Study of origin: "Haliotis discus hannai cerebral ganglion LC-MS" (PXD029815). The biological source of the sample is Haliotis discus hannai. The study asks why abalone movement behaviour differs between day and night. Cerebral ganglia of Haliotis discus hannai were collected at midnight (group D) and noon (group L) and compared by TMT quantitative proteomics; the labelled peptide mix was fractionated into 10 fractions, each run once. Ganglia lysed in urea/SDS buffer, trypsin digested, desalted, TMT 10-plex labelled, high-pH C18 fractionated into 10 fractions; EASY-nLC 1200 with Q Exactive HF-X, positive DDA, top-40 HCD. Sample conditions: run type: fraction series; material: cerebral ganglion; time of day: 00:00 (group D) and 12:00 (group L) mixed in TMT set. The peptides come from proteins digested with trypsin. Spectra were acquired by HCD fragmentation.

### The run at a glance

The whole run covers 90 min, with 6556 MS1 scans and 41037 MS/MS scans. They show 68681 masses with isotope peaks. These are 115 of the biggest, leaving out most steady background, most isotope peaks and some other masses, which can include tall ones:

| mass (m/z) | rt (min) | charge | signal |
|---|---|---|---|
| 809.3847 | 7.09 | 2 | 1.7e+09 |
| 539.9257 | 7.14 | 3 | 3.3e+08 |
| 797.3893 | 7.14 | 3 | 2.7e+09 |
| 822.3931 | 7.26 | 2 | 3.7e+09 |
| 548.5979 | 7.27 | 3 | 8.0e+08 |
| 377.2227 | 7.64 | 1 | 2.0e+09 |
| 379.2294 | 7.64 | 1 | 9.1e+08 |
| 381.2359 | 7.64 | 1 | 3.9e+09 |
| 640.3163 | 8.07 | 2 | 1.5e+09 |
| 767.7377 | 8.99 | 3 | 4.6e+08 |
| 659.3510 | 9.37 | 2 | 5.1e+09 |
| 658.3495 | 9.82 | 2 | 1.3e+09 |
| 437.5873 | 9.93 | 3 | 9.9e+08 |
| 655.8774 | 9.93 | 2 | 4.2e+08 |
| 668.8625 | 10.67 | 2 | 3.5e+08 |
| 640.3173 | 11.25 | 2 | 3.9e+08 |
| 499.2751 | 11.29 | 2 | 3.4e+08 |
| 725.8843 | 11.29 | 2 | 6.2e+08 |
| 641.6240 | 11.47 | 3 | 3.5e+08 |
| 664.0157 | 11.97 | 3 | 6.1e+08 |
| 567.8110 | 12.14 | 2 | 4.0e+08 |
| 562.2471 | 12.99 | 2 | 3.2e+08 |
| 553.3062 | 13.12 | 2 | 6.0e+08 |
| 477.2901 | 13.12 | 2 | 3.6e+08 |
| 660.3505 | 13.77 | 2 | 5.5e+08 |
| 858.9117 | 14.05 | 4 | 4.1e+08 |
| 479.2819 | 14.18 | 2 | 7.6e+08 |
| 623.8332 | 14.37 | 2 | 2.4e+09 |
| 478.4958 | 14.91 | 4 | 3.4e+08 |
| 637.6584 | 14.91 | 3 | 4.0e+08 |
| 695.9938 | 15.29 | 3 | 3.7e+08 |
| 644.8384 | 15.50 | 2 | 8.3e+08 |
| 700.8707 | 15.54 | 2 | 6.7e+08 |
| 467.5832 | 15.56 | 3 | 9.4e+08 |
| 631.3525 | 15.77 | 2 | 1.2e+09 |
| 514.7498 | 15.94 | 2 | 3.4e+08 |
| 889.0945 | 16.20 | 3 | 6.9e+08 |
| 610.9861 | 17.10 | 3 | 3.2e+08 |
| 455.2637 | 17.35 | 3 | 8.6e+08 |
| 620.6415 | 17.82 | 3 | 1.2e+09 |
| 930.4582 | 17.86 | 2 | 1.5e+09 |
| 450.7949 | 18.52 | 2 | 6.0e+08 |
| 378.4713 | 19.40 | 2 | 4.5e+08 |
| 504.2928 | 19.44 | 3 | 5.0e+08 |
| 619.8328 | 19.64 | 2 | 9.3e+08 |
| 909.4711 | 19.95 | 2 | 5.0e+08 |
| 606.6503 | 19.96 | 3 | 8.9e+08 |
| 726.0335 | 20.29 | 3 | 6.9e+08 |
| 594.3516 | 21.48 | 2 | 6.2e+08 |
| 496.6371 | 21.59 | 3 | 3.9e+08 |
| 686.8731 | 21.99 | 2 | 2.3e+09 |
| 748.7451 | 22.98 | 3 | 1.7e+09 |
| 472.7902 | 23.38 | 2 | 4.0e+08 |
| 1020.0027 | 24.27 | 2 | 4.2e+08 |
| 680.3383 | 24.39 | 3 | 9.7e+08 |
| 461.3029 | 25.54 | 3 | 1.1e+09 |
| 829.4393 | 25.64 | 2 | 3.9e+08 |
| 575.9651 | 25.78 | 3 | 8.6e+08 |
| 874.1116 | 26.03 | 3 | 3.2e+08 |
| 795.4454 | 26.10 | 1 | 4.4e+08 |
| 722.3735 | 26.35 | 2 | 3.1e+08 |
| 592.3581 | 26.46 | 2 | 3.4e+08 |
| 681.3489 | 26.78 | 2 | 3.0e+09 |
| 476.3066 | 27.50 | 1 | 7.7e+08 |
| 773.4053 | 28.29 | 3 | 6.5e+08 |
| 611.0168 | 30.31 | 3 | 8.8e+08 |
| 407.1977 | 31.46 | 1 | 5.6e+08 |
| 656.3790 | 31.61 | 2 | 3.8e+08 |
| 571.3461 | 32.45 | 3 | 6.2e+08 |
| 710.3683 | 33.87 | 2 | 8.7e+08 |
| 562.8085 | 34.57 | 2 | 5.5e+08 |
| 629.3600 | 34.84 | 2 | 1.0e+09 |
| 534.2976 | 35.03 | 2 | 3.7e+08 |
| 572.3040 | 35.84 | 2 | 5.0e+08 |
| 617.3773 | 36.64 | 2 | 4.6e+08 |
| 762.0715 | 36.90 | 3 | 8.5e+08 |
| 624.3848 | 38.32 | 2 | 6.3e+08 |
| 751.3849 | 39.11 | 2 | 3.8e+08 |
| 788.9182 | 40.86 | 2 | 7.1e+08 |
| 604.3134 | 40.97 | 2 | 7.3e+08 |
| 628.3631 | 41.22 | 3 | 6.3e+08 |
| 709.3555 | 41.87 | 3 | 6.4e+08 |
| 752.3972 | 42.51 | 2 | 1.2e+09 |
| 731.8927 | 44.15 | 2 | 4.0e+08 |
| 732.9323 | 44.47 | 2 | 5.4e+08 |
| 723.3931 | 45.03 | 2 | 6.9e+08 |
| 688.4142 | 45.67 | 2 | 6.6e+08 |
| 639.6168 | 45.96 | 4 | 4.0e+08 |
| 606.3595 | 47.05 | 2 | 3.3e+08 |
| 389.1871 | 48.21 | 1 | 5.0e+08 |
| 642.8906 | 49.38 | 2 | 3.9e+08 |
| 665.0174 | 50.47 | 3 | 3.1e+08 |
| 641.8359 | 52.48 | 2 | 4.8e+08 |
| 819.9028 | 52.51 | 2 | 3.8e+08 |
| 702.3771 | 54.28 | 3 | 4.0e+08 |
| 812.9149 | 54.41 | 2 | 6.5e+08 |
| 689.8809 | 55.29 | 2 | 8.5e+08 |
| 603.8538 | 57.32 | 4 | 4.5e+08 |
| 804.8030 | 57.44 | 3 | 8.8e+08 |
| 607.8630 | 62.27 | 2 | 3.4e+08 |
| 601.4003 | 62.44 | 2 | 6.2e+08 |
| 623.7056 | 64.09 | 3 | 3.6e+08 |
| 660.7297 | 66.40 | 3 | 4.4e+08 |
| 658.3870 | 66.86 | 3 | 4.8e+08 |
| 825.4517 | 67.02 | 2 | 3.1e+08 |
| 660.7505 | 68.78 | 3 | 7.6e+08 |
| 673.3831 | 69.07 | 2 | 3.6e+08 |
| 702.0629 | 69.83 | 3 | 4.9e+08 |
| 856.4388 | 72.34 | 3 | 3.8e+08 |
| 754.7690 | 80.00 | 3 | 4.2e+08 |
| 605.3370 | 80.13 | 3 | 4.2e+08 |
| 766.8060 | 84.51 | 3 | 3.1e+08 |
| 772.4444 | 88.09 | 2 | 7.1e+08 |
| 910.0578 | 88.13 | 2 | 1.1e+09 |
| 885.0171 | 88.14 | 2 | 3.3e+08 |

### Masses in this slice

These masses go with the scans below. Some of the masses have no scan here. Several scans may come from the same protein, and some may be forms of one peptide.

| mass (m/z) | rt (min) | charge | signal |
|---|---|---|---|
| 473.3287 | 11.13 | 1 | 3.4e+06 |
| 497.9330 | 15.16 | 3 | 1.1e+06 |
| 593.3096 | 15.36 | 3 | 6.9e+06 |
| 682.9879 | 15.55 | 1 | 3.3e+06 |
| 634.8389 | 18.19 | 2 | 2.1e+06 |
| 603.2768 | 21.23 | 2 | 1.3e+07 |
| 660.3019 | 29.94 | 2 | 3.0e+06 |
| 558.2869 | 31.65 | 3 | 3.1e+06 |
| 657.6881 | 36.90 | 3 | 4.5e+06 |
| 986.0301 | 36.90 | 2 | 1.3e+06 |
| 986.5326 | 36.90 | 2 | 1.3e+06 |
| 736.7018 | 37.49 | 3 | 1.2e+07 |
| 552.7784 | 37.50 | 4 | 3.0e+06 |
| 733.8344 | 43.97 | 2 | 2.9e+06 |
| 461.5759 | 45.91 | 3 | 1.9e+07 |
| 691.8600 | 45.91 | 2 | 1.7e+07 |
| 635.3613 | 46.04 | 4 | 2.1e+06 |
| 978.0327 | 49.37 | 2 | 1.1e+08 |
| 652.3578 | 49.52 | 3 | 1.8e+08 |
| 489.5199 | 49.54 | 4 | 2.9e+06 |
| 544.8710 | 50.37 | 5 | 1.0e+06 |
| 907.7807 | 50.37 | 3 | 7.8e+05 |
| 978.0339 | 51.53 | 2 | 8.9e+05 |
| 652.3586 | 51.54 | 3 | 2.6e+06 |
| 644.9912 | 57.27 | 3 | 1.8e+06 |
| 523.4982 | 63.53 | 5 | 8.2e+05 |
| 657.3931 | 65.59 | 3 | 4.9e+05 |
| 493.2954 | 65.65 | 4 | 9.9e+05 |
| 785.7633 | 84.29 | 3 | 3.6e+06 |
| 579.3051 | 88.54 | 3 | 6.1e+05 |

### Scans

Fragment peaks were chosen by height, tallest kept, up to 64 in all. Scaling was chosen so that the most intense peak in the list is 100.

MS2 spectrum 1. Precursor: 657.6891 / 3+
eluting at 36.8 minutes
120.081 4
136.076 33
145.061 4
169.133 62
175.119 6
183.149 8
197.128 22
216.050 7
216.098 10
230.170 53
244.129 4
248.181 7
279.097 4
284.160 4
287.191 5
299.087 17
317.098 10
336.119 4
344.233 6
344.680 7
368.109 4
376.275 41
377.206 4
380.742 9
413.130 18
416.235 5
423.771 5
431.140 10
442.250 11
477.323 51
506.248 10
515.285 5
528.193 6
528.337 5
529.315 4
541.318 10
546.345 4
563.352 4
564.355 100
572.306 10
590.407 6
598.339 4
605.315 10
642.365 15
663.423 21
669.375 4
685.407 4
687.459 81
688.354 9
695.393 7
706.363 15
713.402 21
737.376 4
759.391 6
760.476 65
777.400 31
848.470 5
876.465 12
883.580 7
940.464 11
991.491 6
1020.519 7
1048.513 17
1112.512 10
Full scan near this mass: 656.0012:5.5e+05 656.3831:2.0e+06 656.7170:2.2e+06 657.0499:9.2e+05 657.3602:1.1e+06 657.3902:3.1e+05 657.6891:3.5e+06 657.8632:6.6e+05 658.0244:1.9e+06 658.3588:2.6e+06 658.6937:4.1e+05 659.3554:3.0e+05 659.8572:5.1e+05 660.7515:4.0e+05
Explained peaks:
  376.275 y1
  477.323 y2
  564.355 y3
  663.423 y4
  760.476 y5
  380.742 y5^2+
  377.206 b1
  506.248 b2
  605.315 b3
  706.363 b4
  777.400 b5
  940.464 b6
  1112.512 b8
  546.345 y3-H2O
  442.250 b2-CH4SO
  541.318 b3-CH4SO
  642.365 b4-CH4SO
  688.354 b4-H2O
  713.402 b5-CH4SO
  759.391 b5-H2O
  876.465 b6-CH4SO
  991.491 b7-CH4SO
  1048.513 b8-CH4SO
  169.133 int(VP-CO)
  197.128 int(VP)
  279.097 int(YN(+0.98))
  284.160 int(PVS)
  336.119 int(YN(+0.98)G)
  136.076 imm(Y)
  230.170 whole tag
Putative peptide: (+229.16)-M(+15.99)EVTAYN(+0.98)GVPVSTK(+229.16), very strong

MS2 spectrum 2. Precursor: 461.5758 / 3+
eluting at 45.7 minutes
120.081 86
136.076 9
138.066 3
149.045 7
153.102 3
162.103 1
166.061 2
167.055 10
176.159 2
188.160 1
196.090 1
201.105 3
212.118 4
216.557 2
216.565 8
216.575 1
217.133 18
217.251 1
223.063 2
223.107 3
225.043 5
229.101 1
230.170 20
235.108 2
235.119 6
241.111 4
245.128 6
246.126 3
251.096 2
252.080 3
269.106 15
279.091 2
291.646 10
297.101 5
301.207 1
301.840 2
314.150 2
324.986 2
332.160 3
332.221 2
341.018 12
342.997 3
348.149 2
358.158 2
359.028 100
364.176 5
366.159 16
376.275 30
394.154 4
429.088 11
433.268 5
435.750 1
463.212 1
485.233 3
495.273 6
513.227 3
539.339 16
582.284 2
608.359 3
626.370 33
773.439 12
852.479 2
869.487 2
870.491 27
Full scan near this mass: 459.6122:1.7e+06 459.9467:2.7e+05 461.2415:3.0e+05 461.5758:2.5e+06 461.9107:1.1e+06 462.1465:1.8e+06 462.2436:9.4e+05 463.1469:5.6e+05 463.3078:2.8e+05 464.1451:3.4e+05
Explained peaks:
  376.275 y1
  539.339 y2
  626.370 y3
  773.439 y4
  870.491 y5
  435.750 y5^2+
  245.128 b2
  513.227 b4
  608.359 y3-H2O
  852.479 y5-H2O
  495.273 y6-H2O^2+
  358.158 b3-H2O
  217.133 a2
  485.233 a4
  201.105 int(PM-CO)
  229.101 int(PM)
  235.108 int(FS)
  235.119 int(HP)
  241.111 int(MH-CO)
  269.106 int(MH)
  314.150 int(PFS-H2O)
  332.160 int(PFS)
  366.159 int(PMH)
  463.212 int(PMHP)
  120.081 imm(F)
  136.076 imm(Y)
  230.170 whole tag
Putative peptide: FPMHPFSYK(+229.16), very strong

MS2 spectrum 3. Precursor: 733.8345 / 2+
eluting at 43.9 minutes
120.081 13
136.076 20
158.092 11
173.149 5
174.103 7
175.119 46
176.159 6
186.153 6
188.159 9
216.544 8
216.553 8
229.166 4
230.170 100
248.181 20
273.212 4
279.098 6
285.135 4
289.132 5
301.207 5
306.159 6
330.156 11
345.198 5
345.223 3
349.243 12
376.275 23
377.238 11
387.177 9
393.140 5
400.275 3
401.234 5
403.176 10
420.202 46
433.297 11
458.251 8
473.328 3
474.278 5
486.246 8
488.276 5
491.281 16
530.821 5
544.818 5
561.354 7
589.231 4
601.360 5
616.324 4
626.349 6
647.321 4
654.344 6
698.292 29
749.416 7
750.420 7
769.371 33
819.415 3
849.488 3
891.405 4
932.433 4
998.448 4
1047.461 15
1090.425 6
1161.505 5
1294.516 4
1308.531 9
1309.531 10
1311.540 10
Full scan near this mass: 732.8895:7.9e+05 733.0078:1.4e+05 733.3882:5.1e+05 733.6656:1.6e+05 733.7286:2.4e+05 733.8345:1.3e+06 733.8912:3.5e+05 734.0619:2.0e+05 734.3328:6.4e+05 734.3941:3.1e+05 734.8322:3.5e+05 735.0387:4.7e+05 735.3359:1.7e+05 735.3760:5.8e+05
Explained peaks:
  175.119 y1
  306.159 y2
  420.202 y3
  698.292 y5
  1090.425 y8
  377.238 b1
  491.281 b2
  654.344 b3
  769.371 b4
  932.433 b5
  1047.461 b6
  1161.505 b7
  158.092 y1-NH3
  289.132 y2-NH3
  403.176 y3-NH3
  349.243 a1
  626.349 a3
  279.098 int(YD)
  393.140 int(NYD)
  120.081 imm(F)
  136.076 imm(Y)
  230.170 whole tag
Putative peptide: (+229.16)-FNYDYDNMR, very strong

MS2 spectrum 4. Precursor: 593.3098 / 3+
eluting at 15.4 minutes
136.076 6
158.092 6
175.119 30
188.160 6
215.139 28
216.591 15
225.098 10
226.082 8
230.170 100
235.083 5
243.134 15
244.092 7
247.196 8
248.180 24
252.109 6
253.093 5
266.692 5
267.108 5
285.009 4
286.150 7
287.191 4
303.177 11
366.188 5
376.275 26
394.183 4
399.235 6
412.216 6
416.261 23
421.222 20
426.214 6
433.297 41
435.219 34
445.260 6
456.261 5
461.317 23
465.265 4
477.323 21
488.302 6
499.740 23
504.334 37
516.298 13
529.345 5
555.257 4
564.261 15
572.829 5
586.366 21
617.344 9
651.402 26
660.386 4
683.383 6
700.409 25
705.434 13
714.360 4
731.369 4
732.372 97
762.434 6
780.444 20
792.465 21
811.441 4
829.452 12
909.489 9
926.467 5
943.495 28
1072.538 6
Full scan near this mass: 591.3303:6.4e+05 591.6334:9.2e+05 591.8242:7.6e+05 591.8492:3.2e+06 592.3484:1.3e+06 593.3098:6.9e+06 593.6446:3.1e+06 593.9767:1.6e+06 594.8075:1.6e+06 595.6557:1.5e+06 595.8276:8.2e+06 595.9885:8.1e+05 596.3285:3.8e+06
Explained peaks:
  376.275 y1
  433.297 y2
  504.334 y3
  651.402 y4
  780.444 y5
  909.489 y6
  287.191 b1
  445.260 b3
  516.298 b4
  617.344 b5
  732.372 b6
  435.219 b7^2+
  499.740 b8^2+
  564.261 b9^2+
  762.434 y5-H2O
  714.360 b6-H2O
  426.214 b7-H2O^2+
  555.257 b9-H2O^2+
  488.302 a4
  230.170 whole tag
Putative peptide: (+229.16)-GTGATDHEEFAGK(+229.16), very strong

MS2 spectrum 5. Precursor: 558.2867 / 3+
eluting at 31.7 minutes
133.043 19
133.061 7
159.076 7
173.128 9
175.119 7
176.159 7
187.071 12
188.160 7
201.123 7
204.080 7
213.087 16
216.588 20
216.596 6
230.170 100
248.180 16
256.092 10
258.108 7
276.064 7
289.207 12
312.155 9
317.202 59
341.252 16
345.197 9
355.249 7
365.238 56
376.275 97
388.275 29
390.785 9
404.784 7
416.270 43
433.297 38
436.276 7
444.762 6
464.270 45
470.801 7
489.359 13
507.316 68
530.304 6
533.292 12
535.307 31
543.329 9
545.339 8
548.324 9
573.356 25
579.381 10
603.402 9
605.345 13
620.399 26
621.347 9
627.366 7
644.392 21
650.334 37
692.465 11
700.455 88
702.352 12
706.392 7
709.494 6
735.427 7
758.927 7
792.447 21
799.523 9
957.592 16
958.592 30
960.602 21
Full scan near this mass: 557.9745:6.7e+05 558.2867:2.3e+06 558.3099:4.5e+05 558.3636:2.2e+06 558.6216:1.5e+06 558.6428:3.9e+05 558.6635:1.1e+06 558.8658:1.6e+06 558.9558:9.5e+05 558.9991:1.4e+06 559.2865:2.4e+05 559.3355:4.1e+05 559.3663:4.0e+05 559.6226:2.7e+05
Explained peaks:
  376.275 y1
  507.316 y2
  620.399 y3
  735.427 y4
  792.447 y5
  464.270 b2
  535.307 b3
  650.334 b4
  365.238 a1
  436.276 a2
  258.108 int(AAD)
  133.043 imm(C(cam))
  230.170 whole tag
Putative peptide: (+229.16)-YAADC(+57.02)AGDLMK(+229.16), very strong

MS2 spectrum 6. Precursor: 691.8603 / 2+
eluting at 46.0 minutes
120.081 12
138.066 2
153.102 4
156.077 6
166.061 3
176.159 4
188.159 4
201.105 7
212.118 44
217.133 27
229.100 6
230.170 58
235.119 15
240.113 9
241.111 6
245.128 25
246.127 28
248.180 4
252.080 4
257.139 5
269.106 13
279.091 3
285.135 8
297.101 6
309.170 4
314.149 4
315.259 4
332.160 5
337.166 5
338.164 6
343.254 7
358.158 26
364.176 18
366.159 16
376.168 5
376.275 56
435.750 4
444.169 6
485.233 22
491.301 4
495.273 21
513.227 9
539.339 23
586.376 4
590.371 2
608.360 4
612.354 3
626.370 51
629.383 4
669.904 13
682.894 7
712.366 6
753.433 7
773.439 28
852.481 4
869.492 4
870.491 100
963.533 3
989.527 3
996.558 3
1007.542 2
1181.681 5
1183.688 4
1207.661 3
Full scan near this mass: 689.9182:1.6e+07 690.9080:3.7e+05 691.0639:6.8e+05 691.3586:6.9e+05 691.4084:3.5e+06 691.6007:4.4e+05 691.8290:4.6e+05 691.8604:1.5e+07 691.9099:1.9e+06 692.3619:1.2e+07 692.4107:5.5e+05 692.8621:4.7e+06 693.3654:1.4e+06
Same neutral mass as scan 2, at another charge and at about the same time. Shared peaks include that scan's b2, b4, y1, y2, y3, y4, y5 and y5^2+.
Explained peaks:
  376.275 y1
  539.339 y2
  626.370 y3
  773.439 y4
  870.491 y5
  435.750 y5^2+
  1007.542 y6
  245.128 b2
  376.168 b3
  513.227 b4
  608.360 y3-H2O
  852.481 y5-H2O
  495.273 y6-H2O^2+
  358.158 b3-H2O
  217.133 a2
  485.233 a4
  201.105 int(PM-CO)
  229.100 int(PM)
  235.119 int(HP)
  241.111 int(MH-CO)
  269.106 int(MH)
  314.149 int(PFS-H2O)
  332.160 int(PFS)
  366.159 int(PMH)
  120.081 imm(F)
  230.170 whole tag
Putative peptide: FPMHPFSYK(+229.16), very strong

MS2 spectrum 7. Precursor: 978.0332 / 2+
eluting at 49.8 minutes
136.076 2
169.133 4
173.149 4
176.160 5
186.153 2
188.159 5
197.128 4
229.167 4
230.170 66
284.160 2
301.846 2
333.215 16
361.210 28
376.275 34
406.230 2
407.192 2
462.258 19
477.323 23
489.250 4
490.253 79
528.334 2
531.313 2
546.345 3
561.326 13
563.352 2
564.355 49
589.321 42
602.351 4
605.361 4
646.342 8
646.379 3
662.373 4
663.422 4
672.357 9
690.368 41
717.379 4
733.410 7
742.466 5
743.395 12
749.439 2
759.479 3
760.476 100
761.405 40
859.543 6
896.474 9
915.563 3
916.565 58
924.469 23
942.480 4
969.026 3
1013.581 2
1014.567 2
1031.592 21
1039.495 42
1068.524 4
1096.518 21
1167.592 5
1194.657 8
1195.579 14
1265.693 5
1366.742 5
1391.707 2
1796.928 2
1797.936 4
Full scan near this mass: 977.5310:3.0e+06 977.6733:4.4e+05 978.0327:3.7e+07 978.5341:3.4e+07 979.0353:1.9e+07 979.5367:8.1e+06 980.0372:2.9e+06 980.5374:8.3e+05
Compared with scan 1, the neutral mass is about 15.99 Da lighter. Recurring here: scan 1's y1, y2, y3, y4 and y5. Shifted by that mass: that scan's b1 to 361.210, b2 to 490.253, b3 to 589.321, b4 to 690.368, b5 to 761.405.
Explained peaks:
  376.275 y1
  477.323 y2
  564.355 y3
  663.422 y4
  760.476 y5
  859.543 y6
  916.565 y7
  1031.592 y8
  1194.657 y9
  1265.693 y10
  1366.742 y11
  733.410 y12^2+
  361.210 b1
  490.253 b2
  589.321 b3
  690.368 b4
  761.405 b5
  924.469 b6
  1039.495 b7
  1096.518 b8
  1195.579 b9
  1391.707 b11
  546.345 y3-H2O
  742.466 y5-H2O
  1013.581 y8-H2O
  1014.567 y8-NH3
  672.357 b4-H2O
  743.395 b5-H2O
  333.215 a1
  462.258 a2
  561.326 a3
  662.373 a4
  896.474 a6
  1068.524 a8
  1167.592 a9
  969.026 precursor-H2O^2+
  169.133 int(VP-CO)
  197.128 int(VP)
  284.160 int(PVS)
  136.076 imm(Y)
  230.170 whole tag
Putative peptide: (+229.16)-MEVTAYN(+0.98)GVPVSTK(+229.16), very strong

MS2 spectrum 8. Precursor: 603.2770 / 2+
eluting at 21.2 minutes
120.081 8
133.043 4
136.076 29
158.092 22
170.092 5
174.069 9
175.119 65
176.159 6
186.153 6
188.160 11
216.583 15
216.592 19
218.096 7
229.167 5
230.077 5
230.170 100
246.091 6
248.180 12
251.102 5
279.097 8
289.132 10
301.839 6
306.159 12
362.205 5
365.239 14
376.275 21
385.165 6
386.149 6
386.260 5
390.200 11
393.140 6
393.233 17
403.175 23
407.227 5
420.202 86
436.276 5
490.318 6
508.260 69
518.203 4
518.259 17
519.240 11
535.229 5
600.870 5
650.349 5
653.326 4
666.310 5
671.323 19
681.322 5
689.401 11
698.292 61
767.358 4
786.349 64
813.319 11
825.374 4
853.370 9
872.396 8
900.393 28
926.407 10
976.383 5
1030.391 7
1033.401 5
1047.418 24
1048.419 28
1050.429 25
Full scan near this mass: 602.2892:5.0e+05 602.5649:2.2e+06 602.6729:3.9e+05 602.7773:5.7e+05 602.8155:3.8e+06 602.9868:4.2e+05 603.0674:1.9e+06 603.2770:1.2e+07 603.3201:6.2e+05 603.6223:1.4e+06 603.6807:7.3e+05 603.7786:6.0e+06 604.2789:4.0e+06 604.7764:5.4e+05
Relative to scan 3, this peptide measures about 261.12 Da lighter. Shared peaks include that scan's y1, y2, y3 and y5. Moved by the same mass: scan 3's b3 to 393.233 (b1 here), b4 to 508.260 (b2 here), b5 to 671.323 (b3 here), b6 to 786.349 (b4 here), b7 to 900.393 (b5 here).
Explained peaks:
  175.119 y1
  306.159 y2
  420.202 y3
  535.229 y4
  698.292 y5
  813.319 y6
  393.233 b1
  508.260 b2
  671.323 b3
  786.349 b4
  900.393 b5
  158.092 y1-NH3
  289.132 y2-NH3
  403.175 y3-NH3
  518.203 y4-NH3
  365.239 a1
  872.396 a5
  218.096 int(NM-CO)
  230.077 int(DN)
  246.091 int(NM)
  251.102 int(DY-CO)
  279.097 int(DY)
  393.140 int(YDN)
  136.076 imm(Y)
  230.170 whole tag
Putative peptide: (+229.16)-YDYDNMR, very strong

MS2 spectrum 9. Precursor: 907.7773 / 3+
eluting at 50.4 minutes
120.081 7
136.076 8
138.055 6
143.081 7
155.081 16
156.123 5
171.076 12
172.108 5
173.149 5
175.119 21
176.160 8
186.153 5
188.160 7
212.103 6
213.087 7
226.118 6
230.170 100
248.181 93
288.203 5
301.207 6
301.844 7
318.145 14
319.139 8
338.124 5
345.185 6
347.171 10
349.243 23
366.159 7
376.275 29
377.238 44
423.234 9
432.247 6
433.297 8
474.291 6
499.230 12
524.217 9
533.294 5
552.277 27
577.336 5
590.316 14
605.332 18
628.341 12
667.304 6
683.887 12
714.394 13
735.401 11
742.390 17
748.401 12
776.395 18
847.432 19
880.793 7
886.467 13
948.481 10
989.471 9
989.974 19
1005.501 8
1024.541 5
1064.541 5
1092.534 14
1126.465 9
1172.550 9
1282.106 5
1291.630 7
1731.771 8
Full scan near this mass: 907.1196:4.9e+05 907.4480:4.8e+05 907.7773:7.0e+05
Explained peaks:
  175.119 y1
  423.234 y3
  552.277 y4
  667.304 y5
  1126.465 y9
  989.471 y14^2+
  377.238 b1
  474.291 b2
  605.332 b3
  742.390 b4
  349.243 a1
  577.336 a3
  714.394 a4
  366.159 int(PMH)
  120.081 imm(F)
  136.076 imm(Y)
  230.170 whole tag
  989.974 y14^2+ isotope
Putative peptide: (+229.16)-FPMHPFSYK(+229.16)SENEDEFTR picked at isotope +2, moderate or (+229.16)-FPMHPFSYK(+229.16)SEN(+0.98)EDEFTR picked at isotope +1, very weak
Deamidation and a 13C precursor both add about 1 Da.

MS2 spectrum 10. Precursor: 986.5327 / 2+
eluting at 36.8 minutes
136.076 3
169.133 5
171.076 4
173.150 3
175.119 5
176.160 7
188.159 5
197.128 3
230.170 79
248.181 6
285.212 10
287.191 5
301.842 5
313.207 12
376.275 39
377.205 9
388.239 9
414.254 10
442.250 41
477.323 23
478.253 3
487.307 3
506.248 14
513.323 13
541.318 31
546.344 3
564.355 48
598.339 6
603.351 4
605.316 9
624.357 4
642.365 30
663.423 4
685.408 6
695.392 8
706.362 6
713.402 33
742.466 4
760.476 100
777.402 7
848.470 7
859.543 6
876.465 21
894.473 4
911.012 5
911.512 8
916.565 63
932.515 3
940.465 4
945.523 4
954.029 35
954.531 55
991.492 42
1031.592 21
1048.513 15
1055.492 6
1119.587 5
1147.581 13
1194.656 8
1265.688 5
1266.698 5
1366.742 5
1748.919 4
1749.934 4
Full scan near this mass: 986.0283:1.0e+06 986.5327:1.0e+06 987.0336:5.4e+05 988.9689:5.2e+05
Explained peaks:
  376.275 y1
  477.323 y2
  564.355 y3
  663.423 y4
  760.476 y5
  859.543 y6
  916.565 y7
  1031.592 y8
  1194.656 y9
  1265.688 y10
  1366.742 y11
  377.205 b1
  506.248 b2
  605.316 b3
  706.362 b4
  777.402 b5
  940.465 b6
  1055.492 b7
  546.344 y3-H2O
  742.466 y5-H2O
  442.250 b2-CH4SO
  541.318 b3-CH4SO
  642.365 b4-CH4SO
  713.402 b5-CH4SO
  876.465 b6-CH4SO
  991.492 b7-CH4SO
  1048.513 b8-CH4SO
  1147.581 b9-CH4SO
  478.253 a2
  954.029 precursor-CH4SO^2+
  169.133 int(VP-CO)
  197.128 int(VP)
  136.076 imm(Y)
  230.170 whole tag
  954.531 precursor-CH4SO^2+ isotope
  1266.698 y10 isotope
Putative peptide: (+229.16)-M(+15.99)EVTAYN(+0.98)GVPVSTK(+229.16) picked at isotope +1, strong

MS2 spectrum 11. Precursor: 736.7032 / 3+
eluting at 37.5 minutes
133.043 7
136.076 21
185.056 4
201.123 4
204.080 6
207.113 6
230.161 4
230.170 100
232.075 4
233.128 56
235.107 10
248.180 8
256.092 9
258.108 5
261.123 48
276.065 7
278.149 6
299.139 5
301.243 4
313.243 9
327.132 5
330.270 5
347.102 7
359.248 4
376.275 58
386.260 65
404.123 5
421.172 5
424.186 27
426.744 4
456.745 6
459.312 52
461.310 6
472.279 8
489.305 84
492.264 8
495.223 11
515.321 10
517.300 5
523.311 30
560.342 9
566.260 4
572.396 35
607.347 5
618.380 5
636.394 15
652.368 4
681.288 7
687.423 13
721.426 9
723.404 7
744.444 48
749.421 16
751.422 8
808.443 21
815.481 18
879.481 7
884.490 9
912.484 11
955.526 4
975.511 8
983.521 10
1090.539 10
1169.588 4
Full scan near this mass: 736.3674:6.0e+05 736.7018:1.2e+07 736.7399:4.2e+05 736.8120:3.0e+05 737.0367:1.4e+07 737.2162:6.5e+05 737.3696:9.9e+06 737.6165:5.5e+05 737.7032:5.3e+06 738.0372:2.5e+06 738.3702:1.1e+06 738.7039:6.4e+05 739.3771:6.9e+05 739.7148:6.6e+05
Explained peaks:
  376.275 y1
  523.311 y2
  636.394 y3
  751.422 y4
  808.443 y5
  879.481 y6
  489.305 b2
  749.421 b4
  912.484 b5
  456.745 b5^2+
  983.521 b6
  492.264 b6^2+
  1169.588 b8
  359.248 y1-NH3
  459.312 y2-CH4SO
  572.396 y3-CH4SO
  618.380 y3-H2O
  687.423 y4-CH4SO
  744.444 y5-CH4SO
  815.481 y6-CH4SO
  975.511 y7-CH4SO
  1090.539 y8-CH4SO
  472.279 b2-NH3
  461.310 a2
  721.426 a4
  884.490 a5
  955.526 a6
  258.108 int(AAD)
  347.102 int(ADC(+57.02))
  404.123 int(DC(+57.02)AG)
  421.172 int(YAAD)
  424.186 int(PYY)
  495.223 int(PYYA)
  566.260 int(PYYAA)
  681.288 int(PYYAAD)
  133.043 imm(C(cam))
  136.076 imm(Y)
  230.170 whole tag
Putative peptide: MK(+229.16)PYYAADC(+57.02)AGDLM(+15.99)K(+229.16), very strong

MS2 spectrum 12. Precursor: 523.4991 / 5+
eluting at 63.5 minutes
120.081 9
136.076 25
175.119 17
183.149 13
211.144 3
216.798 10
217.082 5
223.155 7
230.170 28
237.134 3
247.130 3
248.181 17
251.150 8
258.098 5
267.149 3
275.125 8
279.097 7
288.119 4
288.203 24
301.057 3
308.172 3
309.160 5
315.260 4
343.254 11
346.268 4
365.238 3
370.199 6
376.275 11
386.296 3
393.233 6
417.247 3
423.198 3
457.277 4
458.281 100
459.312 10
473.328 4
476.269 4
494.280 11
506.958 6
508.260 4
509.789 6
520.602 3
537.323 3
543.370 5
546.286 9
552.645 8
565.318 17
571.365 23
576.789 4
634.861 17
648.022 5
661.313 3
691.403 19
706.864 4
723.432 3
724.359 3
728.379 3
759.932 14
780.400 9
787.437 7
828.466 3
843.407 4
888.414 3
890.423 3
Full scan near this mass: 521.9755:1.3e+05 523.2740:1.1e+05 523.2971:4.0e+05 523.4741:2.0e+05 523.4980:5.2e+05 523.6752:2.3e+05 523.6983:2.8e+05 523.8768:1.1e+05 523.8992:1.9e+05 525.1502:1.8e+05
Explained peaks:
  175.119 y1
  288.203 y2
  417.247 y3
  546.286 y4
  661.313 y5
  509.789 y6^2+
  634.861 y8^2+
  691.403 y9^2+
  759.932 y10^2+
  506.958 y10^3+
  828.466 y11^2+
  552.645 y11^3+
  343.254 b1
  458.281 b2
  571.365 b3
  787.437 b5
  315.260 a1
  543.370 a3
  217.082 int(TD)
  223.155 int(HL-CO)
  237.134 int(VH)
  247.130 int(HH-CO)
  251.150 int(HL)
  275.125 int(HH)
  288.119 int(TDA)
  308.172 int(AVH)
  423.198 int(DAVH)
  723.432 int(HLK(+229.16)D)
  230.170 whole tag
Putative peptide: (+229.16)-LDITDAVHHLHLK(+229.16)DEEIR picked at isotope +1, very strong

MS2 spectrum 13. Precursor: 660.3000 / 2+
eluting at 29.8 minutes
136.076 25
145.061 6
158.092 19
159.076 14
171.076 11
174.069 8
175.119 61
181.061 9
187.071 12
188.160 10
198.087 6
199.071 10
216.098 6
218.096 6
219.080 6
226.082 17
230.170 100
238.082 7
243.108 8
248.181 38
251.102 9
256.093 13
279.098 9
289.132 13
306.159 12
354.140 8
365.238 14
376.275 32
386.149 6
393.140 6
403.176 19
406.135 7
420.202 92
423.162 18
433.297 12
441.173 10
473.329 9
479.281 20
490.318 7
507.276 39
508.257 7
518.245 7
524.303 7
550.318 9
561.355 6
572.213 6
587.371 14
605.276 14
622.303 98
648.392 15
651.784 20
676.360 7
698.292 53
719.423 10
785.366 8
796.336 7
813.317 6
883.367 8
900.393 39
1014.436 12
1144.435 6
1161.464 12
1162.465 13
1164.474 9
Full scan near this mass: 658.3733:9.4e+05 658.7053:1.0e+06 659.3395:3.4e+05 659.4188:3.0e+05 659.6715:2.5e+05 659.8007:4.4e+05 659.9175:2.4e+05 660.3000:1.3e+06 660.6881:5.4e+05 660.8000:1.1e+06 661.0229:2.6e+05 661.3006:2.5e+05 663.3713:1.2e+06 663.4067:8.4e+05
Relative to scan 8, this peptide measures about 114.05 Da heavier. Shared peaks include scan 8's y1, y2, y3, y5 and y6. Moved by the same mass: scan 8's b1 to 507.276 (b2 here), b2 to 622.303 (b3 here), b3 to 785.366 (b4 here), b4 to 900.393 (b5 here), b5 to 1014.436 (b6 here).
Explained peaks:
  175.119 y1
  306.159 y2
  420.202 y3
  698.292 y5
  813.317 y6
  507.276 b2
  622.303 b3
  785.366 b4
  900.393 b5
  1014.436 b6
  158.092 y1-NH3
  289.132 y2-NH3
  403.176 y3-NH3
  605.276 b3-NH3
  883.367 b5-NH3
  479.281 a2
  651.784 precursor-NH3^2+
  251.102 int(YD-CO)
  279.098 int(YD)
  393.140 int(YDN)
  136.076 imm(Y)
  230.170 whole tag
Putative peptide: (+229.16)-NYDYDNMR, very strong

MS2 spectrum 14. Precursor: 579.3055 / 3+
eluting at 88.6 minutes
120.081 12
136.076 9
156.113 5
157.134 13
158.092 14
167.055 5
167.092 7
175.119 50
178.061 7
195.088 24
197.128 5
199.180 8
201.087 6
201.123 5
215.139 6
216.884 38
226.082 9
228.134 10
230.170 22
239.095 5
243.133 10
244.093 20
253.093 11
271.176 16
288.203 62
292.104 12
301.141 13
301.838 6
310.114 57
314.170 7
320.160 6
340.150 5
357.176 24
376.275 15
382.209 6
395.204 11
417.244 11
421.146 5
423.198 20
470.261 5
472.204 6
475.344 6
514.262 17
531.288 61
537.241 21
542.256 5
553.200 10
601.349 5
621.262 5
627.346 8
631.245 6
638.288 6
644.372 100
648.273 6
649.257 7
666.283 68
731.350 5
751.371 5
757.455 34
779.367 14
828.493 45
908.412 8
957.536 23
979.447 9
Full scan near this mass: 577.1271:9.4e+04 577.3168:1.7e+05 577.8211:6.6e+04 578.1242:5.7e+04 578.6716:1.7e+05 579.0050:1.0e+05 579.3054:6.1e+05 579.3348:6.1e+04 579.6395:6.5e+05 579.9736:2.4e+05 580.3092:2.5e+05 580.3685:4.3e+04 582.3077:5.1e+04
Explained peaks:
  175.119 y1
  288.203 y2
  417.244 y3
  531.288 y4
  644.372 y5
  757.455 y6
  828.493 y7
  957.536 y8
  195.088 b2
  310.114 b3
  423.198 b4
  537.241 b5
  666.283 b6
  779.367 b7
  908.412 b8
  979.447 b9
  158.092 y1-NH3
  271.176 y2-NH3
  514.262 y4-NH3
  627.346 y5-NH3
  292.104 b3-H2O
  648.273 b6-H2O
  649.257 b6-NH3
  167.092 a2
  395.204 a4
  638.288 a6
  751.371 a7
  201.087 int(EA)
  215.139 int(EL-CO)
  226.082 int(NE-H2O)
  228.134 int(IN)
  243.133 int(EL)
  244.093 int(NE)
  253.093 int(HD)
  314.170 int(LEA)
  357.176 int(INE)
  470.261 int(INEL)
  472.204 int(DINE)
Putative peptide: GHDINELEAIINELR, very strong

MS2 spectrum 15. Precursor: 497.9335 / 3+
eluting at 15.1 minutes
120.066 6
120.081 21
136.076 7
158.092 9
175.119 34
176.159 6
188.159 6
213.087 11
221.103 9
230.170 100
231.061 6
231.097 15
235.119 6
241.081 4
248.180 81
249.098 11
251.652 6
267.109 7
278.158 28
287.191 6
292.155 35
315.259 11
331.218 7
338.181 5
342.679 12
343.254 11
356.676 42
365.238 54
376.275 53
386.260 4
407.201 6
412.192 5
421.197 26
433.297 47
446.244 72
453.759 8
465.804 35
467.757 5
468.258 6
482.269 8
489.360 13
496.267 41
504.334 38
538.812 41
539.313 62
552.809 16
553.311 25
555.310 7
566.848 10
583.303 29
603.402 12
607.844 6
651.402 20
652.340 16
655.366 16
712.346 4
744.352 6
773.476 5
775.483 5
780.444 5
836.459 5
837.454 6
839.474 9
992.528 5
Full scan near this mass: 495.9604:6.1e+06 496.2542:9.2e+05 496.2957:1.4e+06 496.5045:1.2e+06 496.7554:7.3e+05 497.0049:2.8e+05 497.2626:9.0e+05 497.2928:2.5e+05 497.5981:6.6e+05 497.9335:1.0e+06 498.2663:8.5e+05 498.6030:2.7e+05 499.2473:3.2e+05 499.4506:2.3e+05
Relative to scan 4, the neutral mass is about 286.13 Da lighter. The peaks in common include that scan's y1, y2, y3, y4 and y5. Moved by the same mass, divided by the ion's charge: scan 4's b5 to 331.218 (b1 here), b6 to 446.244 (b2 here), b7^2+ to 292.155 (b3^2+ here), b8^2+ to 356.676 (b4^2+ here), b9^2+ to 421.197 (b5^2+ here).
Explained peaks:
  376.275 y1
  433.297 y2
  504.334 y3
  651.402 y4
  780.444 y5
  331.218 b1
  446.244 b2
  583.303 b3
  292.155 b3^2+
  712.346 b4
  356.676 b4^2+
  421.197 b5^2+
  412.192 b5-H2O^2+
  555.310 a3
  120.081 imm(F)
  230.170 whole tag
Putative peptide: (+229.16)-TDHEEFAGK(+229.16), very strong

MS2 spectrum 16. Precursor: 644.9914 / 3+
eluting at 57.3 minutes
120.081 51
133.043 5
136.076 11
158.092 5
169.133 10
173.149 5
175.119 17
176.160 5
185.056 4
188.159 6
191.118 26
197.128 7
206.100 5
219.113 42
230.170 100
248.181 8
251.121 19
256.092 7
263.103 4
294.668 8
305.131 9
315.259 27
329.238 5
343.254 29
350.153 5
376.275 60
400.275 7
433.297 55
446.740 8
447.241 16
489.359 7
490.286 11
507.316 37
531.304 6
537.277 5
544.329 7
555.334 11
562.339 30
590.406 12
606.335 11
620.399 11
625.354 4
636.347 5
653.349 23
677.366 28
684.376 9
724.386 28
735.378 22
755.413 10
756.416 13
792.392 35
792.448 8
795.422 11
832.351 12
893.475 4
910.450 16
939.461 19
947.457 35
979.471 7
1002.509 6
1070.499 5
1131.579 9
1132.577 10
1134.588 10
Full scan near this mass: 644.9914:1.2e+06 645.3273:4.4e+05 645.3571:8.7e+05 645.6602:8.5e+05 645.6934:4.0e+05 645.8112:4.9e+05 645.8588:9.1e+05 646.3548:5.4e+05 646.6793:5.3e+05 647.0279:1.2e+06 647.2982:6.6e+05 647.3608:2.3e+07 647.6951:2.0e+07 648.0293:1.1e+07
Compared with scan 5, this peptide measures about 260.11 Da heavier. Shared peaks include scan 5's y1, y2, y3 and y5. Moved by the same mass: that scan's b2 to 724.386 (b4 here), b3 to 795.422 (b5 here), b4 to 910.450 (b6 here).
Explained peaks:
  376.275 y1
  507.316 y2
  620.399 y3
  792.448 y5
  490.286 b2
  653.349 b3
  724.386 b4
  795.422 b5
  910.450 b6
  625.354 a3
  133.043 imm(C(cam))
  136.076 imm(Y)
  230.170 whole tag
Putative peptide: (+229.16)-PYYAADC(+57.02)AGDLMK(+229.16), very strong

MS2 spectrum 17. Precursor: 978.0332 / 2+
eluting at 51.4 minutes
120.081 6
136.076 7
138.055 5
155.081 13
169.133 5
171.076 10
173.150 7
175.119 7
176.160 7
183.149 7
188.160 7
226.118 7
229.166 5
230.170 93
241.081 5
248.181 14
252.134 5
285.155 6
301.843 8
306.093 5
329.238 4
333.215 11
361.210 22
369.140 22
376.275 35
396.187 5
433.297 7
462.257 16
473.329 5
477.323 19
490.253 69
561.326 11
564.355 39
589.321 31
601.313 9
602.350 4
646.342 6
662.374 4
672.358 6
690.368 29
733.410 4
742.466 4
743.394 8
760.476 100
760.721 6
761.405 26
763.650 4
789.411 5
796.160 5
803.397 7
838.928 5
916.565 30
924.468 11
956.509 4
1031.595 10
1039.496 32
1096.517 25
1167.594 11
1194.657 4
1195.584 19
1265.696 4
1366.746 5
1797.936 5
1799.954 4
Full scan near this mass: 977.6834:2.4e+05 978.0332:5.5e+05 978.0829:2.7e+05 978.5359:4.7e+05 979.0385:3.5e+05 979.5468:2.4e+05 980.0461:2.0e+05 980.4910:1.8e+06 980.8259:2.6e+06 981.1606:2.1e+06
Same precursor as scan 7, but 2 min later. Shared peaks include scan 7's y3, y5, y7, y8, y9, y10, y11 and y12^2+.
Explained peaks:
  376.275 y1
  477.323 y2
  564.355 y3
  760.476 y5
  916.565 y7
  1031.595 y8
  1194.657 y9
  1265.696 y10
  1366.746 y11
  733.410 y12^2+
  361.210 b1
  490.253 b2
  589.321 b3
  690.368 b4
  761.405 b5
  924.468 b6
  1039.496 b7
  1096.517 b8
  1195.584 b9
  742.466 y5-H2O
  789.411 y13-NH3^2+
  672.358 b4-H2O
  743.394 b5-H2O
  333.215 a1
  462.257 a2
  561.326 a3
  662.374 a4
  1167.594 a9
  136.076 imm(Y)
  230.170 whole tag
Putative peptide: (+229.16)-MEVTAYN(+0.98)GVPVSTK(+229.16), very strong

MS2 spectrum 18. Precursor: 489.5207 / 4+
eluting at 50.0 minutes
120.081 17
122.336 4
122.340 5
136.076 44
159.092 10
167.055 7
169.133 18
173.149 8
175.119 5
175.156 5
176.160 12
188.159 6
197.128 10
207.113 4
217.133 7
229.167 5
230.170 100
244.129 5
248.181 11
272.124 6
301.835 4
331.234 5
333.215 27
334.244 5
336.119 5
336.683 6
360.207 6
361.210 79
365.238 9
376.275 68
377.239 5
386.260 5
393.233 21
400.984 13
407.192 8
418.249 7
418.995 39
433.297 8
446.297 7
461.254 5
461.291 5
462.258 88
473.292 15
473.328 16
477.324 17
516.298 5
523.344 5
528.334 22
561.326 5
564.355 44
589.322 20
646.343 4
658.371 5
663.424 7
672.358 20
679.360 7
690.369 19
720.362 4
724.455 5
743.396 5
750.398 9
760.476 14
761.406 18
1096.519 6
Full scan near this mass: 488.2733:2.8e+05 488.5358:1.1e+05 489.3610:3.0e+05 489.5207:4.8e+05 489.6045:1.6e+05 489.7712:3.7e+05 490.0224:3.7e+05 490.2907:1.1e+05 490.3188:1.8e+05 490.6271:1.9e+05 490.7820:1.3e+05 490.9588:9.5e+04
The same neutral mass as scan 7, at another charge and at about the same time. The peaks in common include that scan's b4, b5, b8, y1, y2, y3, y4 and y5.
Explained peaks:
  376.275 y1
  477.324 y2
  564.355 y3
  663.424 y4
  760.476 y5
  516.298 y8^2+
  361.210 b1
  589.322 b3
  690.369 b4
  761.406 b5
  1096.519 b8
  672.358 b4-H2O
  743.396 b5-H2O
  333.215 a1
  462.258 a2
  561.326 a3
  169.133 int(VP-CO)
  197.128 int(VP)
  272.124 int(N(+0.98)GV)
  336.119 int(YN(+0.98)G)
  136.076 imm(Y)
  230.170 whole tag
Putative peptide: (+229.16)-MEVTAYN(+0.98)GVPVSTK(+229.16), strong

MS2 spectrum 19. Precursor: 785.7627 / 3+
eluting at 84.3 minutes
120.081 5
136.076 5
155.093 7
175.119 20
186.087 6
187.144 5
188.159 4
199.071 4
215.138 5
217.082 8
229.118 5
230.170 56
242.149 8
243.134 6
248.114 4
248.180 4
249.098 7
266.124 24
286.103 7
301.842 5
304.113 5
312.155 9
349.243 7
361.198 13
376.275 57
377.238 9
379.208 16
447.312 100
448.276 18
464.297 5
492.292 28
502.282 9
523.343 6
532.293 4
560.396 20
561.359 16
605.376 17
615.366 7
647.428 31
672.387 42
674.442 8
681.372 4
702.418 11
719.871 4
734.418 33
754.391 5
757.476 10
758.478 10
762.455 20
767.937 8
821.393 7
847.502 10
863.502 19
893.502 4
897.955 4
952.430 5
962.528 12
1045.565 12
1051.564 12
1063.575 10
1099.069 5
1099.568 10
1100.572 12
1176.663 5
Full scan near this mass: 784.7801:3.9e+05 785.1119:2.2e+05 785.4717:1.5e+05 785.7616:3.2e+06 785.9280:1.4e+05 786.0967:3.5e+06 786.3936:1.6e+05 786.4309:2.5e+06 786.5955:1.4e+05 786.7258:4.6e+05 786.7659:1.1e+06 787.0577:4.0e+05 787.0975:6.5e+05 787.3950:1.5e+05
Explained peaks:
  175.119 y1
  821.393 y6
  952.430 y7
  719.871 y9^2+
  897.955 y13^2+
  377.238 b1
  448.276 b2
  561.359 b3
  674.442 b4
  702.418 b9^2+
  767.937 b10^2+
  349.243 a1
  120.081 imm(F)
  136.076 imm(Y)
  230.170 whole tag
Putative peptide: (+229.16)-FAILGGEK(+229.16)EMPWAYER, strong

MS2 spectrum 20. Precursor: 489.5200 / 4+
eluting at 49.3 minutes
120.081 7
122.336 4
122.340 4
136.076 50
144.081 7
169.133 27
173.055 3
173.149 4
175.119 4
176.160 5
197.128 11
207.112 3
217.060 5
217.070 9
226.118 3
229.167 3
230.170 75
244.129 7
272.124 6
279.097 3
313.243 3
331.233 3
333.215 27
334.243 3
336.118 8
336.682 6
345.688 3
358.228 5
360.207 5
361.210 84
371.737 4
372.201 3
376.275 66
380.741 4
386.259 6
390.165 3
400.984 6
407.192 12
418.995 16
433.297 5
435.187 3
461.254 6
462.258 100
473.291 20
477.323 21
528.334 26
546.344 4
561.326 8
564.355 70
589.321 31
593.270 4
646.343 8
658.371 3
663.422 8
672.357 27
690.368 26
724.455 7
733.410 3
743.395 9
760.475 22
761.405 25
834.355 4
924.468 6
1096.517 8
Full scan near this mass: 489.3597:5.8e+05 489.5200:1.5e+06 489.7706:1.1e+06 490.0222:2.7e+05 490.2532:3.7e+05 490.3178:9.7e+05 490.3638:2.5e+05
Same neutral mass as scan 7, in a different charge state and at about the same time. Recurring here: that scan's b6, b8, y1, y2, y3, y4, y5 and y12^2+.
Explained peaks:
  376.275 y1
  477.323 y2
  564.355 y3
  663.422 y4
  760.475 y5
  380.741 y5^2+
  733.410 y12^2+
  361.210 b1
  589.321 b3
  690.368 b4
  761.405 b5
  924.468 b6
  1096.517 b8
  546.344 y3-H2O
  371.737 y5-H2O^2+
  672.357 b4-H2O
  743.395 b5-H2O
  333.215 a1
  462.258 a2
  561.326 a3
  169.133 int(VP-CO)
  173.055 int(N(+0.98)G)
  197.128 int(VP)
  272.124 int(N(+0.98)GV)
  279.097 int(YN(+0.98))
  336.118 int(YN(+0.98)G)
  435.187 int(YN(+0.98)GV)
  136.076 imm(Y)
  230.170 whole tag
Putative peptide: (+229.16)-MEVTAYN(+0.98)GVPVSTK(+229.16), strong

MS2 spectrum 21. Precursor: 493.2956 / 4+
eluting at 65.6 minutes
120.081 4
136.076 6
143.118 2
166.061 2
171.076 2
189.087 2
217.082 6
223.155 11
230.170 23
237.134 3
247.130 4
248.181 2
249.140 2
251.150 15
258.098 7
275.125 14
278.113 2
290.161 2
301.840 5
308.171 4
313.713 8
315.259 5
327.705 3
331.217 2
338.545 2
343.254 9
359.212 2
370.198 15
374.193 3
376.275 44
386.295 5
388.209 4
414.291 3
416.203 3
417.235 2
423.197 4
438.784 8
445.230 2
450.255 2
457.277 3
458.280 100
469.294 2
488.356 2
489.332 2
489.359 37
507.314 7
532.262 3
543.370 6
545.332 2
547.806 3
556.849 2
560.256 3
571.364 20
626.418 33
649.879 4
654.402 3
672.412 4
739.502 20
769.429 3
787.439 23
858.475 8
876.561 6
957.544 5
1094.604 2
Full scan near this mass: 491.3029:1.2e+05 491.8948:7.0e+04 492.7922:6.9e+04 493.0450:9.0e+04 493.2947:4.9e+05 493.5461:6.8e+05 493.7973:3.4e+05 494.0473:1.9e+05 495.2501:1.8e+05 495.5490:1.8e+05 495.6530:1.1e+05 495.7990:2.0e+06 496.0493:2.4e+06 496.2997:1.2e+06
Explained peaks:
  376.275 y1
  489.359 y2
  626.418 y3
  313.713 y3^2+
  739.502 y4
  876.561 y5
  438.784 y5^2+
  507.314 y6^2+
  338.545 y6^3+
  556.849 y7^2+
  649.879 y9^2+
  343.254 b1
  458.280 b2
  571.364 b3
  672.412 b4
  787.439 b5
  858.475 b6
  957.544 b7
  1094.604 b8
  547.806 b8^2+
  654.402 b4-H2O
  769.429 b5-H2O
  315.259 a1
  543.370 a3
  189.087 int(TD-CO)
  217.082 int(TD)
  223.155 int(HL-CO)
  237.134 int(VH)
  247.130 int(HH-CO)
  251.150 int(HL)
  275.125 int(HH)
  308.171 int(AVH)
  374.193 int(VHH)
  388.209 int(HHL)
  423.197 int(DAVH)
  445.230 int(AVHH)
  230.170 whole tag
Putative peptide: (+229.16)-LDITDAVHHLHLK(+229.16), very strong

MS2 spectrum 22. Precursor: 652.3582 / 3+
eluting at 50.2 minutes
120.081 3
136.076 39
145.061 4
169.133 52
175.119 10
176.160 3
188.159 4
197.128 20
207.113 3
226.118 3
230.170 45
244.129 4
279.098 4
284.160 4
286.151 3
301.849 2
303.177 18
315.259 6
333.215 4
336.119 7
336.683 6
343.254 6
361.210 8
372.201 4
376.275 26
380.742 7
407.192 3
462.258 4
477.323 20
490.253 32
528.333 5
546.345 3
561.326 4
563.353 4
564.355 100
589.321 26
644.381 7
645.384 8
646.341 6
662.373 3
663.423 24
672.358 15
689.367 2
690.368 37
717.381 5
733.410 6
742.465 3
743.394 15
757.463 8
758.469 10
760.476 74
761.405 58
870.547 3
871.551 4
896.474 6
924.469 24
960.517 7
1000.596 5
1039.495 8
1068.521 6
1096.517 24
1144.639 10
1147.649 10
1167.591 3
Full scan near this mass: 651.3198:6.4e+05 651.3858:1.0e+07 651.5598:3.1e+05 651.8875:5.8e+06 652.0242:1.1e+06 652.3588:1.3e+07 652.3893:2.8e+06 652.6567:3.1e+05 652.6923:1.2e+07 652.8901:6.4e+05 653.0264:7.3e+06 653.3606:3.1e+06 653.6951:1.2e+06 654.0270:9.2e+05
Same neutral mass as scan 18, in a different charge state and at about the same time. Shared peaks include scan 18's b4, b5, b8, y1, y2, y3, y4 and y5.
Explained peaks:
  376.275 y1
  477.323 y2
  564.355 y3
  663.423 y4
  760.476 y5
  380.742 y5^2+
  733.410 y12^2+
  361.210 b1
  490.253 b2
  589.321 b3
  690.368 b4
  761.405 b5
  924.469 b6
  1039.495 b7
  1096.517 b8
  546.345 y3-H2O
  742.465 y5-H2O
  672.358 b4-H2O
  743.394 b5-H2O
  333.215 a1
  462.258 a2
  561.326 a3
  662.373 a4
  896.474 a6
  1068.521 a8
  169.133 int(VP-CO)
  197.128 int(VP)
  279.098 int(YN(+0.98))
  284.160 int(PVS)
  336.119 int(YN(+0.98)G)
  136.076 imm(Y)
  230.170 whole tag
Putative peptide: (+229.16)-MEVTAYN(+0.98)GVPVSTK(+229.16), very strong

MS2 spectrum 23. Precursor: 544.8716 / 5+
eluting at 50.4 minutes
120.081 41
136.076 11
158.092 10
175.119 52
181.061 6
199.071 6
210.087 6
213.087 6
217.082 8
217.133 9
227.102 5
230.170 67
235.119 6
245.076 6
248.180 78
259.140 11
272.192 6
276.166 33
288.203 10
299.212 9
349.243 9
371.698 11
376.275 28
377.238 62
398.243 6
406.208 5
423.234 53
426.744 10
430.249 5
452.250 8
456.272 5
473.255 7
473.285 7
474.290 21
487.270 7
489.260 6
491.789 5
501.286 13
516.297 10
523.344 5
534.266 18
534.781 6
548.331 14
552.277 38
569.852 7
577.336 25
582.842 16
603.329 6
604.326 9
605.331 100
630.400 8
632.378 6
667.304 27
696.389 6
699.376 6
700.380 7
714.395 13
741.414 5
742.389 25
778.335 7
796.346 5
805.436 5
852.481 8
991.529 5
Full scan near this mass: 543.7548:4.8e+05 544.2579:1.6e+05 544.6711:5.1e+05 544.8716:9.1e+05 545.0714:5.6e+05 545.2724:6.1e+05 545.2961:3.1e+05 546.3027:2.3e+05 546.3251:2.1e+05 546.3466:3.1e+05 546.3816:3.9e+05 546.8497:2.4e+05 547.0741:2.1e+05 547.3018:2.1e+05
Explained peaks:
  175.119 y1
  276.166 y2
  423.234 y3
  552.277 y4
  667.304 y5
  796.346 y6
  377.238 b1
  474.290 b2
  605.331 b3
  742.389 b4
  371.698 b4^2+
  158.092 y1-NH3
  259.140 y2-NH3
  406.208 y3-NH3
  534.266 y4-H2O
  778.335 y6-H2O
  349.243 a1
  577.336 a3
  714.395 a4
  199.071 int(SE-H2O)
  217.082 int(SE)
  235.119 int(HP)
  245.076 int(ED)
  852.481 int(PFSYK(+229.16))
  120.081 imm(F)
  136.076 imm(Y)
  230.170 whole tag
Putative peptide: (+229.16)-FPMHPFSYK(+229.16)SENEDEFTR picked at isotope +1, very strong

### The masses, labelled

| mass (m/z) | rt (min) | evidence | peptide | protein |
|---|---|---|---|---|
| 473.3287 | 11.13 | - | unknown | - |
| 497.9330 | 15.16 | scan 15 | (+229.16)-TDHEEFAGK(+229.16) | Hemocyanin type 1 (A0A7R6RYX0) |
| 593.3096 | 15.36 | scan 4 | (+229.16)-GTGATDHEEFAGK(+229.16) | Hemocyanin type 1 (A0A7R6RYX0) |
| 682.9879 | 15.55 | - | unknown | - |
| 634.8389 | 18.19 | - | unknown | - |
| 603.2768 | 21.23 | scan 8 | (+229.16)-YDYDNMR | Hemocyanin type 1 (A0A7R6RYX0) |
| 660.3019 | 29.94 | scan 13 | (+229.16)-NYDYDNMR | Hemocyanin type 1 (A0A7R6RYX0) |
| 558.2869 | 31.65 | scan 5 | (+229.16)-YAADC(+57.02)AGDLMK(+229.16) | Hemocyanin type 1 (A0A7R6RYX0) |
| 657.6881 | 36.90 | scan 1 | (+229.16)-M(+15.99)EVTAYN(+0.98)GVPVSTK(+229.16) | Hemocyanin type 1 (A0A7R6RYX0) |
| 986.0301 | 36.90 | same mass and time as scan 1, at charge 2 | (+229.16)-M(+15.99)EVTAYN(+0.98)GVPVSTK(+229.16) | Hemocyanin type 1 (A0A7R6RYX0) |
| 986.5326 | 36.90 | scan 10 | (+229.16)-M(+15.99)EVTAYN(+0.98)GVPVSTK(+229.16) picked at isotope +1 | Hemocyanin type 1 (A0A7R6RYX0) |
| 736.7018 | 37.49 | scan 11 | MK(+229.16)PYYAADC(+57.02)AGDLM(+15.99)K(+229.16) | Hemocyanin type 1 (A0A7R6RYX0) |
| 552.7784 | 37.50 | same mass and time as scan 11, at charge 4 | MK(+229.16)PYYAADC(+57.02)AGDLM(+15.99)K(+229.16) | Hemocyanin type 1 (A0A7R6RYX0) |
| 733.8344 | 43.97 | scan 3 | (+229.16)-FNYDYDNMR | Hemocyanin type 1 (A0A7R6RYX0) |
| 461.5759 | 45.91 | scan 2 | FPMHPFSYK(+229.16) | Hemocyanin type 1 (A0A7R6RYX0) |
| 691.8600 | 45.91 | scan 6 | FPMHPFSYK(+229.16) | Hemocyanin type 1 (A0A7R6RYX0) |
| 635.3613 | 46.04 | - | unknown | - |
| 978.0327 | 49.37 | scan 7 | (+229.16)-MEVTAYN(+0.98)GVPVSTK(+229.16) | Hemocyanin type 1 (A0A7R6RYX0) |
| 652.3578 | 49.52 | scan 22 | (+229.16)-MEVTAYN(+0.98)GVPVSTK(+229.16) | Hemocyanin type 1 (A0A7R6RYX0) |
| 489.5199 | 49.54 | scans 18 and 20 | (+229.16)-MEVTAYN(+0.98)GVPVSTK(+229.16) | Hemocyanin type 1 (A0A7R6RYX0) |
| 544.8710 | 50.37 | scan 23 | (+229.16)-FPMHPFSYK(+229.16)SENEDEFTR picked at isotope +1 | Hemocyanin type 1 (A0A7R6RYX0) |
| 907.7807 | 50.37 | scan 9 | (+229.16)-FPMHPFSYK(+229.16)SENEDEFTR picked at isotope +2 (uncertain) | Hemocyanin type 1 (A0A7R6RYX0) |
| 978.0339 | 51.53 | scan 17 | (+229.16)-MEVTAYN(+0.98)GVPVSTK(+229.16) | Hemocyanin type 1 (A0A7R6RYX0) |
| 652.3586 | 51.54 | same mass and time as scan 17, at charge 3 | (+229.16)-MEVTAYN(+0.98)GVPVSTK(+229.16) | Hemocyanin type 1 (A0A7R6RYX0) |
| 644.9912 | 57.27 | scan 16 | (+229.16)-PYYAADC(+57.02)AGDLMK(+229.16) | Hemocyanin type 1 (A0A7R6RYX0) |
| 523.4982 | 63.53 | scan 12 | (+229.16)-LDITDAVHHLHLK(+229.16)DEEIR picked at isotope +1 | Hemocyanin type 1 (A0A7R6RYX0) |
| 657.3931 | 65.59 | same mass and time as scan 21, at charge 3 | (+229.16)-LDITDAVHHLHLK(+229.16) | Hemocyanin type 1 (A0A7R6RYX0) |
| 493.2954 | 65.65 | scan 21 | (+229.16)-LDITDAVHHLHLK(+229.16) | Hemocyanin type 1 (A0A7R6RYX0) |
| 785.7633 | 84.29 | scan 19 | (+229.16)-FAILGGEK(+229.16)EMPWAYER | Hemocyanin type 1 (A0A7R6RYX0) |
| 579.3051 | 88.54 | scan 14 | GHDINELEAIINELR | Hemocyanin type 1 (A0A7R6RYX0) |

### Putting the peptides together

- Scans 1, 2, 3, 4, 5, 6, 7, 8, 9, 10, 11, 12, 13, 14, 15, 16, 17, 18, 19, 20, 21, 22 and 23: 15 peptides of Hemocyanin type 1 (A0A7R6RYX0, Haliotis discus). These scans cover residues 3147-3179, 3193-3201, 3204-3218, 3244-3272, 3276-3293 and 3296-3309 of its 3420 residues.